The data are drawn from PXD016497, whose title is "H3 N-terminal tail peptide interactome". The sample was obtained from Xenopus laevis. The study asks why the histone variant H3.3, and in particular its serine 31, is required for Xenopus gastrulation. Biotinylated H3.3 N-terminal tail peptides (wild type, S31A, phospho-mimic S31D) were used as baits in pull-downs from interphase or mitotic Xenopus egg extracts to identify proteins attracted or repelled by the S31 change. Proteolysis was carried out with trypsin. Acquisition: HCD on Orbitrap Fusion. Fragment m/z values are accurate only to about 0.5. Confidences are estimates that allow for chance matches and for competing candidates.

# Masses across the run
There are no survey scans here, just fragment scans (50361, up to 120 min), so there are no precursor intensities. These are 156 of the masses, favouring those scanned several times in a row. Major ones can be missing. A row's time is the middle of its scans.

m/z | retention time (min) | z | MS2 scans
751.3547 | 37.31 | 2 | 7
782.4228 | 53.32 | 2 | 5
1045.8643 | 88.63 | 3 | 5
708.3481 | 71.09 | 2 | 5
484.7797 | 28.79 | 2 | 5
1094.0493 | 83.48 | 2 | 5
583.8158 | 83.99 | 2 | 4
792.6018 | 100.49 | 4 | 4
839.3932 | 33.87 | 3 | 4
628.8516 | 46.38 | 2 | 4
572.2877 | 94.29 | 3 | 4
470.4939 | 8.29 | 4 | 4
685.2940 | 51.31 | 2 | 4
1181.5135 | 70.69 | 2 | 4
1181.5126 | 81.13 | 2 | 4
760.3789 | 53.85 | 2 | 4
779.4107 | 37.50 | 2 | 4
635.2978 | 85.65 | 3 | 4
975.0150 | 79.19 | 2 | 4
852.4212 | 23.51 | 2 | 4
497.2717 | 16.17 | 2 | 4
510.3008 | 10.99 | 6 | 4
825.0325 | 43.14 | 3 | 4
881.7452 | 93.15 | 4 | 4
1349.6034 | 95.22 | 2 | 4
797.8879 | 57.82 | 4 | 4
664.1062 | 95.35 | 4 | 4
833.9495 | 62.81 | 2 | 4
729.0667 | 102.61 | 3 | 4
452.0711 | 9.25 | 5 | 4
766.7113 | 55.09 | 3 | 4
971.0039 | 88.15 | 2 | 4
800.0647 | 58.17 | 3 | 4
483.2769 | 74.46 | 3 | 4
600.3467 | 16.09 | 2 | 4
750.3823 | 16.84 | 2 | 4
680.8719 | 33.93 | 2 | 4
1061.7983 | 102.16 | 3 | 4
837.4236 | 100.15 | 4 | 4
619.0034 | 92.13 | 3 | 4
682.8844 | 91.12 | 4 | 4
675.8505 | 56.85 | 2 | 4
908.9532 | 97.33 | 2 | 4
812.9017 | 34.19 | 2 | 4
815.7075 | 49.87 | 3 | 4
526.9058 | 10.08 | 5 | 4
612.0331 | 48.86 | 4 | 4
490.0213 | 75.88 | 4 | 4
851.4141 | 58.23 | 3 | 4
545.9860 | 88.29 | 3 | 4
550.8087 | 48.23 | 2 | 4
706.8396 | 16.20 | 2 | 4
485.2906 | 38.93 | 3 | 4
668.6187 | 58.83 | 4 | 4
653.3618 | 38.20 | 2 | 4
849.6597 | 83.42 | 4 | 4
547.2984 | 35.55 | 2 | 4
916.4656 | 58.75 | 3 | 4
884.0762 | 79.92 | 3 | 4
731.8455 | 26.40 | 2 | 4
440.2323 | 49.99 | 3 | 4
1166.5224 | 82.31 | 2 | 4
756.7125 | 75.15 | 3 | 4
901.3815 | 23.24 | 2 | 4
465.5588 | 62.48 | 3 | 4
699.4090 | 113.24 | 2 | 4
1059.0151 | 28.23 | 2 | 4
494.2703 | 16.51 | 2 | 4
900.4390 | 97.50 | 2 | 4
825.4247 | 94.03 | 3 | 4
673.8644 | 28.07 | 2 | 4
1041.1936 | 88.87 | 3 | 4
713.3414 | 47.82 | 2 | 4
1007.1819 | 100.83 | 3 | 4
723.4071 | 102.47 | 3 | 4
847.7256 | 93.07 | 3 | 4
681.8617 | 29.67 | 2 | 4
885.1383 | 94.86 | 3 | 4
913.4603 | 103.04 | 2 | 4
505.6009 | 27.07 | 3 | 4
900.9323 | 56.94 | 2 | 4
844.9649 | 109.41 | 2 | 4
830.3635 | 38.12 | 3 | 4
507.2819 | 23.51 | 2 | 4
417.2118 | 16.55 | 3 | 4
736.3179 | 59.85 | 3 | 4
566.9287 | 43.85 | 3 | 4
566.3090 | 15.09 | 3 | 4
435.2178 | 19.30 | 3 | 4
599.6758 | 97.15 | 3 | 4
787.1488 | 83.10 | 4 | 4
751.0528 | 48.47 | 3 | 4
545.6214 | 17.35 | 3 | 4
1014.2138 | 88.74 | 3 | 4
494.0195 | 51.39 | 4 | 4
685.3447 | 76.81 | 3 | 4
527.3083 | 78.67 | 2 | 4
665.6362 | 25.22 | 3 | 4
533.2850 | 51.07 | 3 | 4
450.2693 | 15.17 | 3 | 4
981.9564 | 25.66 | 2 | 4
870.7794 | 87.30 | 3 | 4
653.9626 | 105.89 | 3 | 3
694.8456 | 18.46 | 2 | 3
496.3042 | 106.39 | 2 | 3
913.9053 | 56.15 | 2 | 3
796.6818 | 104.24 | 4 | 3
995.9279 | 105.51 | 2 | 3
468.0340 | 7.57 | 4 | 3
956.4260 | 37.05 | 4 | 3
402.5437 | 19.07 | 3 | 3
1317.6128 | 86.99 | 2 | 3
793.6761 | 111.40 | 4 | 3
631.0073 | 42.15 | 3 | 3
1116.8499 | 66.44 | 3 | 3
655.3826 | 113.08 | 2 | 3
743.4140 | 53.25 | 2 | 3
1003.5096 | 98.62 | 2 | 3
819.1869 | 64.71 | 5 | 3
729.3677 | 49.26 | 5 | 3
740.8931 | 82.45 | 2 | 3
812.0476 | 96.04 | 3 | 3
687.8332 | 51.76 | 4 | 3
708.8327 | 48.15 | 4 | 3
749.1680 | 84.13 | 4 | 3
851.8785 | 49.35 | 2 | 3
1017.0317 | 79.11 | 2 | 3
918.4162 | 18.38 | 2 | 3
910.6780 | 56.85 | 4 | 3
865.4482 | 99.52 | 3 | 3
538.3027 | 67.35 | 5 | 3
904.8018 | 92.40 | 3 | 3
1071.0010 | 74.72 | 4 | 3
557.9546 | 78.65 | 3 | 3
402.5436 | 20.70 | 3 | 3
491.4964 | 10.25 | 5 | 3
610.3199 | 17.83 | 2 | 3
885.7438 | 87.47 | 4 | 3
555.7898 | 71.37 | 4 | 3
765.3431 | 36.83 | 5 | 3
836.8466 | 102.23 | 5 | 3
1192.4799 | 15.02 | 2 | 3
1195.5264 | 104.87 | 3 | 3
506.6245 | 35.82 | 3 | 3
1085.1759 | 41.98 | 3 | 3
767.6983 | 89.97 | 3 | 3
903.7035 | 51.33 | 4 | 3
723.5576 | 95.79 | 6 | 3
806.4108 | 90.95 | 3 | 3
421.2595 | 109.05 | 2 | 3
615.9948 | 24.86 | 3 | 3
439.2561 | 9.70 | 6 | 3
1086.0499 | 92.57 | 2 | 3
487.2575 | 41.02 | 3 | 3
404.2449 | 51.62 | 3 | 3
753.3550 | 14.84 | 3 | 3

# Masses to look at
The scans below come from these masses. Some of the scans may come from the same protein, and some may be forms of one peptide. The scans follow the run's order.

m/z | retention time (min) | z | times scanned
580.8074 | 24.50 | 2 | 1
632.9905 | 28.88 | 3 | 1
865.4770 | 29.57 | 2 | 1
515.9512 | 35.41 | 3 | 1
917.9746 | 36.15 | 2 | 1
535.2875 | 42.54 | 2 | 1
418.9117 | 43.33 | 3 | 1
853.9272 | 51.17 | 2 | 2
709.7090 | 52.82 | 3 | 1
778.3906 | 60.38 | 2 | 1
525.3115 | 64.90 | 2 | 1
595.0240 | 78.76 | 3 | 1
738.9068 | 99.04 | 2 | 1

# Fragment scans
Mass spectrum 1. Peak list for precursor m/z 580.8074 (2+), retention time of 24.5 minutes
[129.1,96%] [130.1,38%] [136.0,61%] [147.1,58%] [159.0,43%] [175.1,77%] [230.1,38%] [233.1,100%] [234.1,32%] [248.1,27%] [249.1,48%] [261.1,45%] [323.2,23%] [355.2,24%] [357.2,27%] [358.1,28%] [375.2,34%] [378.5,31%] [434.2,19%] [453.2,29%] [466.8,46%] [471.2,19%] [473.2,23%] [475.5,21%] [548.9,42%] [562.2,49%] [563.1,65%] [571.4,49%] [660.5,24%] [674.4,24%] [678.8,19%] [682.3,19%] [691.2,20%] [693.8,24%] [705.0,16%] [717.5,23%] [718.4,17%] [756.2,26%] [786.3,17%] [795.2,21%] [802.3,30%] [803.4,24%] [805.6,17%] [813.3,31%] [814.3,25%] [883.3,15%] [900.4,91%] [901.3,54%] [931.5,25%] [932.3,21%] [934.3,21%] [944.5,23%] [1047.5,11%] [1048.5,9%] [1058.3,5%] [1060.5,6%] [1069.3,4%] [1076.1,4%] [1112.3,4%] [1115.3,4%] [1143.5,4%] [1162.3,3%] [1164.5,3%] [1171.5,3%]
Peptide call: LFSGPNAVNNK (high, 99%)
Protein: Spermatid perinuclear RNA-binding protein (strbp, Q6DCD0)
Fragment annotation: 147.1 is y_1, 375.2 is y_3, 756.2 is y_7, 378.5 is y_7++, 813.3 is y_8, 900.4 is y_9, 1047.5 is y_10, 786.3 is b_8, 129.1 is y_1-H2O, 357.2 is y_3-H2O, 358.1 is y_3-NH3, 233.1 is a_2, 261.1 is y_2 or b_2, 883.3 is b_9-NH3 or y_9-NH3, 571.4 is prec-H2O++, 901.3 is y_9 iso1

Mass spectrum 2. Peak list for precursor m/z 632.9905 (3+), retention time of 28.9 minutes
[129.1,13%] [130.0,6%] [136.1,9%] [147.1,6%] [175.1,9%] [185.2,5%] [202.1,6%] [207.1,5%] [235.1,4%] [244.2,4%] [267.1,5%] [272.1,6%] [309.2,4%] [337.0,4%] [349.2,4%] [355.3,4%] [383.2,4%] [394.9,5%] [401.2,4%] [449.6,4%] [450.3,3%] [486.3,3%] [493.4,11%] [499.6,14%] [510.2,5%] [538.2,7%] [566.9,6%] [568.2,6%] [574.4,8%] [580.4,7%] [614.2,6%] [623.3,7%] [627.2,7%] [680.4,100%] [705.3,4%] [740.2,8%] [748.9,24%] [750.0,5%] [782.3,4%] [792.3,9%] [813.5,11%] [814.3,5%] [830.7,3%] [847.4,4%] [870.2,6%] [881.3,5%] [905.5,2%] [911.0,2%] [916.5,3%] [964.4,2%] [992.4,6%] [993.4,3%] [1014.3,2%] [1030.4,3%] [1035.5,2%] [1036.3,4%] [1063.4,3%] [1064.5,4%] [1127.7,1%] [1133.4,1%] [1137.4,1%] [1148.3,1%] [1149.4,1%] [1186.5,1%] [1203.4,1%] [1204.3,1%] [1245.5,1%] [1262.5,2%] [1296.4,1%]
Peptide call: SAIEHPNSYPEVLRER (high, 99%)
Protein: RNA helicase (ddx20.L, A0A1L8HF67)
Fragment annotation: 175.1 is y_1, 680.4 is y_11++, 748.9 is y_12++, 499.6 is y_12+++, 813.5 is y_13++, 870.2 is y_14++, 905.5 is y_15++, 272.1 is b_3, 401.2 is b_4, 538.2 is b_5, 383.2 is b_4-H2O, 244.2 is a_3, 574.4 is y_14-H2O+++ or y_9++, 136.1 is immonium Y

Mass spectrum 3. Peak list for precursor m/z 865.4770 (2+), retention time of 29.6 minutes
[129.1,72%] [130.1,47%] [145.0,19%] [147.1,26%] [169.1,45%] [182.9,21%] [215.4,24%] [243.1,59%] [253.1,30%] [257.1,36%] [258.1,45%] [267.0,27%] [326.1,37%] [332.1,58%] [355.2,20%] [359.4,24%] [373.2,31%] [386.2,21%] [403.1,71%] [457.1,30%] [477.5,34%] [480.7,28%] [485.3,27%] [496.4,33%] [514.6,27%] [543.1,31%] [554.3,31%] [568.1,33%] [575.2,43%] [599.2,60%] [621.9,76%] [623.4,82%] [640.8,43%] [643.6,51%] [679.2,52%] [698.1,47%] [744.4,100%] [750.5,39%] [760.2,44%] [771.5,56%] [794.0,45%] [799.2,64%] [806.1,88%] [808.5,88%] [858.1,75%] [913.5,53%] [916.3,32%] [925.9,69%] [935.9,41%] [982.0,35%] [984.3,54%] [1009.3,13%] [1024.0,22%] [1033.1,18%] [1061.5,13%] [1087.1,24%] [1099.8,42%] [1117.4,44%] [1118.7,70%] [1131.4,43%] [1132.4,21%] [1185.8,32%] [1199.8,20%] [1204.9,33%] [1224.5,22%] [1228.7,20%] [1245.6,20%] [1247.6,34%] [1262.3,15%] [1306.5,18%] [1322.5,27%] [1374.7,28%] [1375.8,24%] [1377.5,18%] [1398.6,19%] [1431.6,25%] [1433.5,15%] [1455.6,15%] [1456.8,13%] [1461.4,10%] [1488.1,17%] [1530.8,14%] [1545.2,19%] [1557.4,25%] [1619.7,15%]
Peptide call: IELEKGKDAFPVAGQK (high, 99%)
Protein: UV excision repair protein RAD23 (rad23b.L, Q505M5)
Fragment annotation: 147.1 is y_1, 332.1 is y_3, 403.1 is y_4, 599.2 is y_6, 1117.4 is y_11, 1245.6 is y_12, 623.4 is y_12++, 1374.7 is y_13, 744.4 is y_14++, 243.1 is b_2, 485.3 is b_4, 913.5 is b_8, 984.3 is b_9, 1131.4 is b_10, 1228.7 is b_11, 1398.6 is b_13, 1455.6 is b_14, 257.1 is y_2-H2O, 386.2 is y_4-NH3, 457.1 is a_4 or b_8++, 1132.4 is b_10 iso1, 1375.8 is y_13 iso1, 1456.8 is b_14 iso1

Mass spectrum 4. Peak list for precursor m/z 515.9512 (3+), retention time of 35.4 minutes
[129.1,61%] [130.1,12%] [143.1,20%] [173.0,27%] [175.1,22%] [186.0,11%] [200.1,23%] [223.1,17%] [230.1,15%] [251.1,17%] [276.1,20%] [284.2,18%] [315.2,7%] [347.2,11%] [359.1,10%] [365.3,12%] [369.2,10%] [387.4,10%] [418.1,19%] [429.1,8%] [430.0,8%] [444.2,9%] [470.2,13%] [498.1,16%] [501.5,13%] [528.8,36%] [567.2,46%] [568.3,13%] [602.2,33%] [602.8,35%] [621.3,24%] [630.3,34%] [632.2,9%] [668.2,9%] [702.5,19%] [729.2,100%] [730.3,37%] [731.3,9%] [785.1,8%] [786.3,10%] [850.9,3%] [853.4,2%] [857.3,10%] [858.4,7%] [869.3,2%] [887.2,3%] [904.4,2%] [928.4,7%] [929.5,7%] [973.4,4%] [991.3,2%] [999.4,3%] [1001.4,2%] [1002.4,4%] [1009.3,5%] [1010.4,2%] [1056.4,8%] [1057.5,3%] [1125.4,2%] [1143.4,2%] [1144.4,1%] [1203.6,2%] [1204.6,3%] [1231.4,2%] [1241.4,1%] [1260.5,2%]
Peptide call: AASIFGAAKPVDTAAR (high, 99%)
Protein: Eukaryotic translation initiation factor 4B (eif4b.S, A0A8J0ULY7)
Fragment annotation: 175.1 is y_1, 418.1 is y_4, 632.2 is y_6, 729.2 is y_7, 365.3 is y_7++, 857.3 is y_8, 429.1 is y_8++, 928.4 is y_9, 999.4 is y_10, 1056.4 is y_11, 528.8 is y_11++, 1203.6 is y_12, 602.8 is y_12++, 702.5 is y_14++, 143.1 is b_2, 230.1 is b_3, 315.2 is a_4, 730.3 is y_7 iso1, 858.4 is y_8 iso1, 1057.5 is y_11 iso1

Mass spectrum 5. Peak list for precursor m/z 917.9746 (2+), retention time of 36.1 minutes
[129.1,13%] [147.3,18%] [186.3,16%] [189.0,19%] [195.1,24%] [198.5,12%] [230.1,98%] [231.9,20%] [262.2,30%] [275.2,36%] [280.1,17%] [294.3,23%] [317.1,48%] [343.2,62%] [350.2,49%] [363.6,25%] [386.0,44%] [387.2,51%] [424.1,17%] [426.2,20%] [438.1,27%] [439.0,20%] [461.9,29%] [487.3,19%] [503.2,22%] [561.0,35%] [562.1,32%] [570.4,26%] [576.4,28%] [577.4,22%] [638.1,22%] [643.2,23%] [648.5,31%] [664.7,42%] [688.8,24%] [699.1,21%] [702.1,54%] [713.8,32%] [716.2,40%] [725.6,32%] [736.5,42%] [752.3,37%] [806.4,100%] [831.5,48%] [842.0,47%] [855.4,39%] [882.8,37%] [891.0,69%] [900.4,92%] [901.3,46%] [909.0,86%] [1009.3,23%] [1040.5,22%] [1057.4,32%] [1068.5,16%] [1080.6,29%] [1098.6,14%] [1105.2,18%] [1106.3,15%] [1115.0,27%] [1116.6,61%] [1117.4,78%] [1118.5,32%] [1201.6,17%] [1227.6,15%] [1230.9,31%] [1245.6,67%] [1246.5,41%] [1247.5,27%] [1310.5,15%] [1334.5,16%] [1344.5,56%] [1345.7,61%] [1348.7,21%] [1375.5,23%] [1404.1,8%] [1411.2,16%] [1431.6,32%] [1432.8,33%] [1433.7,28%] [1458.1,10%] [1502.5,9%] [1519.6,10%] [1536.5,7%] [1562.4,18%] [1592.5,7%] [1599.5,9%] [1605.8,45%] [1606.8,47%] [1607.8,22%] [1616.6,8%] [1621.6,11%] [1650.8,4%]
Peptide call: TQSSSVEGEVDLNTLKK (high, 99%)
Protein: DNA replication licensing factor mcm5-A (mcm5-a, P55862) (or a close relative)
Fragment annotation: 275.2 is y_2, 831.5 is y_7, 1116.6 is y_10, 1245.6 is y_11, 1344.5 is y_12, 1431.6 is y_13, 1605.8 is y_15, 230.1 is b_2, 317.1 is b_3, 129.1 is y_1-H2O, 1098.6 is y_10-H2O, 1227.6 is y_11-H2O, 386.0 is b_4-H2O, 387.2 is b_4-NH3, 909.0 is prec-H2O++, 1246.5 is y_11 iso1, 1432.8 is y_13 iso1, 1606.8 is y_15 iso1

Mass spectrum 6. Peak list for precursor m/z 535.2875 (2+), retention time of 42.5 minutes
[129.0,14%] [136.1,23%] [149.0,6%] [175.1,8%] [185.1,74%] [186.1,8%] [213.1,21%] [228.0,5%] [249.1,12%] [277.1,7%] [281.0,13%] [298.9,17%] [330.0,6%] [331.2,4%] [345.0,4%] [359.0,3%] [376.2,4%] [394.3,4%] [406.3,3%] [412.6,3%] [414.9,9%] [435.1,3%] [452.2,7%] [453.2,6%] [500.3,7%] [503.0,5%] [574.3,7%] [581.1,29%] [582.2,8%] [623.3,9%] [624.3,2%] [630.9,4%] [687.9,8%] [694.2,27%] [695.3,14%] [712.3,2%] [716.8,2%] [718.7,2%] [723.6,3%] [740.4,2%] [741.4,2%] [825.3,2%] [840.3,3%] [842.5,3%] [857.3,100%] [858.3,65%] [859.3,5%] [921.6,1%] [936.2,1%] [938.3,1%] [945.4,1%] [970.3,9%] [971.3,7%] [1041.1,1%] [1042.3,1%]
Peptide call: VLYLENYR (low, 50%) / VIYLENYR (low, 50%)
Leucine and isoleucine cannot be told apart here.
Protein: Alpha-1,4 glucan phosphorylase (XELAEV_18041207mg, A0A974H5A8)
Fragment annotation under the best match: 175.1 is y_1, 452.2 is y_3, 581.1 is y_4, 694.2 is y_5, 857.3 is y_6, 970.3 is y_7, 213.1 is b_2, 376.2 is b_3, 435.1 is y_3-NH3, 840.3 is y_6-NH3, 185.1 is a_2, 136.1 is immonium Y, 582.2 is y_4 iso1, 695.3 is y_5 iso1, 858.3 is y_6 iso1

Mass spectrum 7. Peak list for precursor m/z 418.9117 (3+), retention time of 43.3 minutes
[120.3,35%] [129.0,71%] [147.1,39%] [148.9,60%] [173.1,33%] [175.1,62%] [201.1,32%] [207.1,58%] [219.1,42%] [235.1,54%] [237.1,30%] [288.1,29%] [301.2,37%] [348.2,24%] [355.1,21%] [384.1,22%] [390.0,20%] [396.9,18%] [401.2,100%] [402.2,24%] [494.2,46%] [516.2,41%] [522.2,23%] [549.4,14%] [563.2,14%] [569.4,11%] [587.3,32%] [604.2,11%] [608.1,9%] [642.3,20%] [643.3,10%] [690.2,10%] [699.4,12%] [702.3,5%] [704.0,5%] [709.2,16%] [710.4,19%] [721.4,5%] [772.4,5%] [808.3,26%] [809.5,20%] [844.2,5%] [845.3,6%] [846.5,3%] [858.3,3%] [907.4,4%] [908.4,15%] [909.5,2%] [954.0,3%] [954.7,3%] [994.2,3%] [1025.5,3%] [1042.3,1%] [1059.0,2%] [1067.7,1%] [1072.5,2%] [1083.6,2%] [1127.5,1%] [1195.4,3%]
Peptide call: LSFVVTNPHIK (high, 99%)
Protein: ATP synthase peripheral stalk subunit OSCP, mitochondrial (LOC446923, Q66KR0)
Fragment annotation: 147.1 is y_1, 494.2 is y_4, 608.1 is y_5, 709.2 is y_6, 355.1 is y_6++, 237.1 is y_6+++, 808.3 is y_7, 907.4 is y_8, 201.1 is b_2, 348.2 is b_3, 858.3 is b_8, 129.0 is y_1-H2O, 173.1 is a_2, 120.3 is immonium F

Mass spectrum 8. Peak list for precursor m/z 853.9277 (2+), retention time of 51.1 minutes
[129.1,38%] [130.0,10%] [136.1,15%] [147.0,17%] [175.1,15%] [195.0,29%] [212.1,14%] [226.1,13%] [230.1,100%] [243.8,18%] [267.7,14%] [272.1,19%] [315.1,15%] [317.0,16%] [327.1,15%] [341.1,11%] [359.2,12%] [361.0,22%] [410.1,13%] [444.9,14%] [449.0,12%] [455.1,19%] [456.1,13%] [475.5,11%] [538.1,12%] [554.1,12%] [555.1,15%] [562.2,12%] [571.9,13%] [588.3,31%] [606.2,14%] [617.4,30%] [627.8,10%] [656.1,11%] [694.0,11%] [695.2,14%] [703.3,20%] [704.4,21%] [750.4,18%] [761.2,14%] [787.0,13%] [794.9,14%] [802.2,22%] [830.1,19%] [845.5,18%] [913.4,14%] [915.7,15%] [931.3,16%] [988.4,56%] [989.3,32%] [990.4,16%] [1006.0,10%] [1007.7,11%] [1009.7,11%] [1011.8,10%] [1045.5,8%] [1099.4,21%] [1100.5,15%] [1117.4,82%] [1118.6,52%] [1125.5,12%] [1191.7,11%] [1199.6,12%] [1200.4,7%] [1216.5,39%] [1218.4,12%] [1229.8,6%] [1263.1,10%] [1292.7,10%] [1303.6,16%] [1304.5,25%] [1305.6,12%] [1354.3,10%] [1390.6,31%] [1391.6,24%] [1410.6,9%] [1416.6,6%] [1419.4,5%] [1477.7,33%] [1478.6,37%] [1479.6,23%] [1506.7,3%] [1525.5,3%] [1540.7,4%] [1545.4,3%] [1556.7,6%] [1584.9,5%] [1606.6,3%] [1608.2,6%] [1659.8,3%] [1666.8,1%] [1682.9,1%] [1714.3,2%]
Relative to scan 5, the neutral mass is about 128.09 Da lighter. The peaks in common include that scan's b_2 and b_3. Shifted by that mass: that scan's y_2 to 147.0 (y_1 here), y_7 to 703.3 (y_6 here), y_10 to 988.4 (y_9 here), y_11 to 1117.4 (y_10 here), y_12 to 1216.5 (y_11 here).
Peptide call: TQSSSVEGEVDLNTLK (high, 99%)
Protein: DNA replication licensing factor mcm5-A (mcm5-a, P55862) (or a close relative)
Fragment annotation: 147.0 is y_1, 361.0 is y_3, 588.3 is y_5, 703.3 is y_6, 802.2 is y_7, 931.3 is y_8, 988.4 is y_9, 1117.4 is y_10, 1216.5 is y_11, 1303.6 is y_12, 1390.6 is y_13, 1477.7 is y_14, 230.1 is b_2, 317.0 is b_3, 129.1 is y_1-H2O, 913.4 is y_8-H2O, 562.2 is a_6, 1419.4 is a_14, 989.3 is y_9 iso1, 1118.6 is y_10 iso1, 1391.6 is y_13 iso1, 1478.6 is y_14 iso1

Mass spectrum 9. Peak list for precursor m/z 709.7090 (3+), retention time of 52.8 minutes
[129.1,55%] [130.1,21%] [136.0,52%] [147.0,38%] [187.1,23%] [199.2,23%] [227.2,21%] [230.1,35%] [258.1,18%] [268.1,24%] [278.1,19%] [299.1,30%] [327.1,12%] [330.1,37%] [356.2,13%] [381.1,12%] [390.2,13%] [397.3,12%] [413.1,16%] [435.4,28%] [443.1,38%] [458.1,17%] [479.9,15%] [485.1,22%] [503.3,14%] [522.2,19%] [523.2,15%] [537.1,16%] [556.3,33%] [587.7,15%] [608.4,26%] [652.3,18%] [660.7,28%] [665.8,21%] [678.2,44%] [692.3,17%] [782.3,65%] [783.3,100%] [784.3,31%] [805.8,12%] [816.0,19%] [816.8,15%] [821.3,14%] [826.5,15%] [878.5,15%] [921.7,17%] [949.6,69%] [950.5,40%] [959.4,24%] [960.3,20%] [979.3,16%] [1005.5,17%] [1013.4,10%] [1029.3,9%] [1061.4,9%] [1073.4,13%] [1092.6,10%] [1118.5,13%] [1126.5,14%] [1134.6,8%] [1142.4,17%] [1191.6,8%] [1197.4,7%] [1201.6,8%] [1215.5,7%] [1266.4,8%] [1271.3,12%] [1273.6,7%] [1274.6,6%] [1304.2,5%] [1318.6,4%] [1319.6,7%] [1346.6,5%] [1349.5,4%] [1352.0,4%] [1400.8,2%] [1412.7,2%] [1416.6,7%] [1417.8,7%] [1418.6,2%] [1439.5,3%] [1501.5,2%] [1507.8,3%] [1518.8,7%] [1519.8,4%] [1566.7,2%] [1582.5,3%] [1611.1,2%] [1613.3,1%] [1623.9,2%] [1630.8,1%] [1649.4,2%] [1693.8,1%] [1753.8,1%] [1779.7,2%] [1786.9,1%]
Peptide call: TQGPILTASGKNPVMELNEK (high, 99%)
Protein: Spermatid perinuclear RNA-binding protein (strbp, Q6DCD0)
Fragment annotation: 147.0 is y_1, 390.2 is y_3, 503.3 is y_4, 959.4 is y_8, 1073.4 is y_9, 537.1 is y_9++, 1201.6 is y_10, 1416.6 is y_13, 1630.8 is y_15, 816.0 is y_15++, 949.6 is y_18++, 1013.4 is y_19++, 230.1 is b_2, 782.3 is b_8, 435.4 is b_9++, 129.1 is y_1-H2O, 258.1 is y_2-H2O, 485.1 is y_4-H2O, 1346.6 is b_14-H2O, 356.2 is b_7++ or a_4, 1417.8 is y_13 iso1

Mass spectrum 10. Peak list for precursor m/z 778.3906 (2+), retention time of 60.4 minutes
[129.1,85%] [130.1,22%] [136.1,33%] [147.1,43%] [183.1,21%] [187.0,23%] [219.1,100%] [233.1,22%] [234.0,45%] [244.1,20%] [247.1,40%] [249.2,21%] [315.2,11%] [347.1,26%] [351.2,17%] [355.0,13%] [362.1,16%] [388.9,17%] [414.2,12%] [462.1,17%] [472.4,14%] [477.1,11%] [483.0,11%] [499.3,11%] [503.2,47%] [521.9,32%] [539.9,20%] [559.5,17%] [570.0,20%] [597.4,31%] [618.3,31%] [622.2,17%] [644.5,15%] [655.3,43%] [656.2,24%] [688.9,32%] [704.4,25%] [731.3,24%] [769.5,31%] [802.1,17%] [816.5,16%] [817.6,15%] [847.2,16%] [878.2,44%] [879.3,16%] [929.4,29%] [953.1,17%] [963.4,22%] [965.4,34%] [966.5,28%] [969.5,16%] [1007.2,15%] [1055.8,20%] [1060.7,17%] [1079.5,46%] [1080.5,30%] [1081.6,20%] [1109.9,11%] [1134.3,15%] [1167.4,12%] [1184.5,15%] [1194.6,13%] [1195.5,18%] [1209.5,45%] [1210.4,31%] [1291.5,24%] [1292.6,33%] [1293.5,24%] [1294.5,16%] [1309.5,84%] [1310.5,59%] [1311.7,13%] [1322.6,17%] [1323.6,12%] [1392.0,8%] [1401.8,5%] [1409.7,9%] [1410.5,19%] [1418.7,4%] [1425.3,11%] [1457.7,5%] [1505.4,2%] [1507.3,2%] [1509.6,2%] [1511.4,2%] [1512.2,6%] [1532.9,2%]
Peptide call: FVDDNSFIRDISK (high, 99%)
Protein: Alpha-1,4 glucan phosphorylase (XELAEV_18041207mg, A0A974H5A8)
Fragment annotation: 147.1 is y_1, 234.0 is y_2, 347.1 is y_3, 462.1 is y_4, 618.3 is y_5, 731.3 is y_6, 965.4 is y_8, 1079.5 is y_9, 1194.6 is y_10, 1309.5 is y_11, 655.3 is y_11++, 247.1 is b_2, 362.1 is b_3, 477.1 is b_4, 1209.5 is b_10, 1322.6 is b_11, 1409.7 is b_12, 129.1 is y_1-H2O, 1291.5 is y_11-H2O, 219.1 is a_2, 769.5 is prec-H2O++, 1080.5 is y_9 iso1, 1210.4 is b_10 iso1, 1310.5 is y_11 iso1, 1323.6 is b_11 iso1

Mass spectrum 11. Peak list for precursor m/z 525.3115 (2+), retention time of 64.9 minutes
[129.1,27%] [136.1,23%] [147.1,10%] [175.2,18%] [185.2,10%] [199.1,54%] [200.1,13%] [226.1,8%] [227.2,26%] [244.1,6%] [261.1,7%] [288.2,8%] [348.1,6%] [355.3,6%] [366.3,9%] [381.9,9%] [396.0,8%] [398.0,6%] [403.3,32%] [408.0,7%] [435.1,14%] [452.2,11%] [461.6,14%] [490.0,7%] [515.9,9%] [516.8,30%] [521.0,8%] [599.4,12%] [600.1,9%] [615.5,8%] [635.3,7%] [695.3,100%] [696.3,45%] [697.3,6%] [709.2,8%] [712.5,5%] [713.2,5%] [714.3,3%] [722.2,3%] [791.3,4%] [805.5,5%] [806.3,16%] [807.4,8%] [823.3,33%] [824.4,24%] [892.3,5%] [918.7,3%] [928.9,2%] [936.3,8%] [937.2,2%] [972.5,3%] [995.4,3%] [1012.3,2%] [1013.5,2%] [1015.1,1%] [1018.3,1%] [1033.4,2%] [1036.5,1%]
Peptide call: IIQPYFLR (high, 99%)
Protein: DNA excision repair protein ERCC-6-like (ercc6l.L, A0A1L8F6K3)
Fragment annotation: 175.2 is y_1, 288.2 is y_2, 435.1 is y_3, 695.3 is y_5, 348.1 is y_5++, 823.3 is y_6, 936.3 is y_7, 227.2 is b_2, 355.3 is b_3, 452.2 is b_4, 615.5 is b_5, 806.3 is y_6-NH3, 199.1 is a_2, 136.1 is immonium Y, 696.3 is y_5 iso1, 807.4 is y_6-NH3 iso1, 937.2 is y_7 iso1

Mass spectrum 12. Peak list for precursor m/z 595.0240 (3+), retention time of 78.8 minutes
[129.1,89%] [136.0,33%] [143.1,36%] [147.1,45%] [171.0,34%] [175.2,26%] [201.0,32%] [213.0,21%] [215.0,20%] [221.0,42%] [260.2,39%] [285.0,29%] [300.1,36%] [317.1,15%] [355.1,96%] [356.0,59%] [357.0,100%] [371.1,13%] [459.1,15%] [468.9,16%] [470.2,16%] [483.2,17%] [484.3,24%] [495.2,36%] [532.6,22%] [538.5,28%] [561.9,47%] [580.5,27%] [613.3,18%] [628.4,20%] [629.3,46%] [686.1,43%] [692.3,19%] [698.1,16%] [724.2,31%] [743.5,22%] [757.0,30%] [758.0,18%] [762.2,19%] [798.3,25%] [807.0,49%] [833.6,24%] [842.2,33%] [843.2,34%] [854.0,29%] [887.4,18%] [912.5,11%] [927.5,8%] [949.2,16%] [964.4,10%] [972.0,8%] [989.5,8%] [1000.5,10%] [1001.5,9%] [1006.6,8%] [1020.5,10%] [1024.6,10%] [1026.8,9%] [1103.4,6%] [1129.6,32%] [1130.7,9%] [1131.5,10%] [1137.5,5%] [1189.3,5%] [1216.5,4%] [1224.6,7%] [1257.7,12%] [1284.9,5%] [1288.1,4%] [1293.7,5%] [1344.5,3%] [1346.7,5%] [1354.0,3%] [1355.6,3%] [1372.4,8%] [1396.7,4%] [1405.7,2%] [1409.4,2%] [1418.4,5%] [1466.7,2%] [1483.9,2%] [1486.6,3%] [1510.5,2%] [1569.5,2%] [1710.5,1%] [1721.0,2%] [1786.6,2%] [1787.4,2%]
Peptide call: VAELLKEIAGLKEELK (high, 99%)
Protein: General vesicular transport factor p115 (uso1.L, A0A1L8HV92)
Fragment annotation: 147.1 is y_1, 260.2 is y_2, 887.4 is y_8, 1000.5 is y_9, 1129.6 is y_10, 1257.7 is y_11, 629.3 is y_11++, 686.1 is y_12++, 1483.9 is y_13, 495.2 is y_13+++, 807.0 is y_14++, 538.5 is y_14+++, 842.2 is y_15++, 561.9 is y_15+++, 171.0 is b_2, 300.1 is b_3, 484.3 is b_9++, 1024.6 is b_10, 698.1 is b_13++, 762.2 is b_14++, 129.1 is y_1-H2O, 628.4 is y_5-H2O, 833.6 is y_15-H2O++, 1006.6 is b_10-H2O, 143.1 is a_2, 1130.7 is y_10 iso1

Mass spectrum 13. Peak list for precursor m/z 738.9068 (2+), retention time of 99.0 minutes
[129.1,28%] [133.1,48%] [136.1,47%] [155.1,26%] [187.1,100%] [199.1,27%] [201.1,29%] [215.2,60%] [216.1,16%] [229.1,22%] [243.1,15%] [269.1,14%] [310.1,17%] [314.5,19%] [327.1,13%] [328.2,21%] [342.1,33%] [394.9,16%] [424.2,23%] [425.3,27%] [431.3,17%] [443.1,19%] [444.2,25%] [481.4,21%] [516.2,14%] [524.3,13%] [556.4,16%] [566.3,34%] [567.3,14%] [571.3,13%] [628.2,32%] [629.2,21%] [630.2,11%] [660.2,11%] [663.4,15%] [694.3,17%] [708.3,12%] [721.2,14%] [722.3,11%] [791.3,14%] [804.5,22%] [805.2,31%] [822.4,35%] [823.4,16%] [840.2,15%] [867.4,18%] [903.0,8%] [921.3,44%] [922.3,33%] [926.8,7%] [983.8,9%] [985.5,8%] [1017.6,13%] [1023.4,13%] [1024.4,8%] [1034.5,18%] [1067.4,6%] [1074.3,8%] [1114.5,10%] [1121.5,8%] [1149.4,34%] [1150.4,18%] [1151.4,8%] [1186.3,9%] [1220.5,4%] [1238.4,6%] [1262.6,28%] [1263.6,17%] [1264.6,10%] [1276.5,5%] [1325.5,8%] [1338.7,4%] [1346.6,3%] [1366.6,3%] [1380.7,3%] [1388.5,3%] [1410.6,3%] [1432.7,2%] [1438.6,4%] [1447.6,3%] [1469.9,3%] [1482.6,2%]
Peptide call: TLLDLVQQAANYK (high, 99%)
Protein: a variant or close relative of NHP2-like protein 1 (snu13, Q5XH16)
Fragment annotation: 424.2 is y_3, 566.3 is y_5, 694.3 is y_6, 822.4 is y_7, 921.3 is y_8, 1034.5 is y_9, 1149.4 is y_10, 1262.6 is y_11, 215.2 is b_2, 328.2 is b_3, 443.1 is b_4, 556.4 is b_5, 129.1 is y_1-H2O, 425.3 is b_4-H2O, 187.1 is a_2, 310.1 is y_2 or b_3-H2O, 136.1 is immonium Y, 567.3 is y_5 iso1, 823.4 is y_7 iso1, 922.3 is y_8 iso1, 1150.4 is y_10 iso1, 1263.6 is y_11 iso1

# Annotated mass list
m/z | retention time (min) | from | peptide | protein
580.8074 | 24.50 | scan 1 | LFSGPNAVNNK | strbp
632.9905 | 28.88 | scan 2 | SAIEHPNSYPEVLRER | ddx20.L
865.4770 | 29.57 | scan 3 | IELEKGKDAFPVAGQK | rad23b.L
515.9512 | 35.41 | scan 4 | AASIFGAAKPVDTAAR | eif4b.S
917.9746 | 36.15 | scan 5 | TQSSSVEGEVDLNTLKK | mcm5-a (or a close relative)
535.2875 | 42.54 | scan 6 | VLYLENYR (I or L uncertain) | Alpha-1,4 glucan phosphorylase (A0A974H5A8)
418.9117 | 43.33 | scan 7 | LSFVVTNPHIK | ATP synthase peripheral stalk subunit OSCP, mitochondrial (Q66KR0)
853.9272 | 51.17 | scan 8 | TQSSSVEGEVDLNTLK | mcm5-a (or a close relative)
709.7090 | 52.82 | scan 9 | TQGPILTASGKNPVMELNEK | strbp
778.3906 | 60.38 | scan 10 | FVDDNSFIRDISK | Alpha-1,4 glucan phosphorylase (A0A974H5A8)
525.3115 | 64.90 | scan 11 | IIQPYFLR | ercc6l.L
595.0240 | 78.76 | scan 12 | VAELLKEIAGLKEELK | uso1.L
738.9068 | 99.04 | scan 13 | TLLDLVQQAANYK | a variant or close relative of snu13

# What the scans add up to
- Scans 1 and 9: 2 peptides of Spermatid perinuclear RNA-binding protein (strbp, Q6DCD0). These scans cover residues 501-520 and 573-583 of its 686 residues.
- Scans 5 and 8: 2 peptides of DNA replication licensing factor mcm5-A (mcm5-a, P55862). These scans cover residues 546-562 of its 735 residues. Each could also come from a close relative.
- Scans 6 and 10: 2 peptides of Alpha-1,4 glucan phosphorylase (XELAEV_18041207mg, A0A974H5A8). These scans cover residues 525-537 and 643-650 of its 855 residues.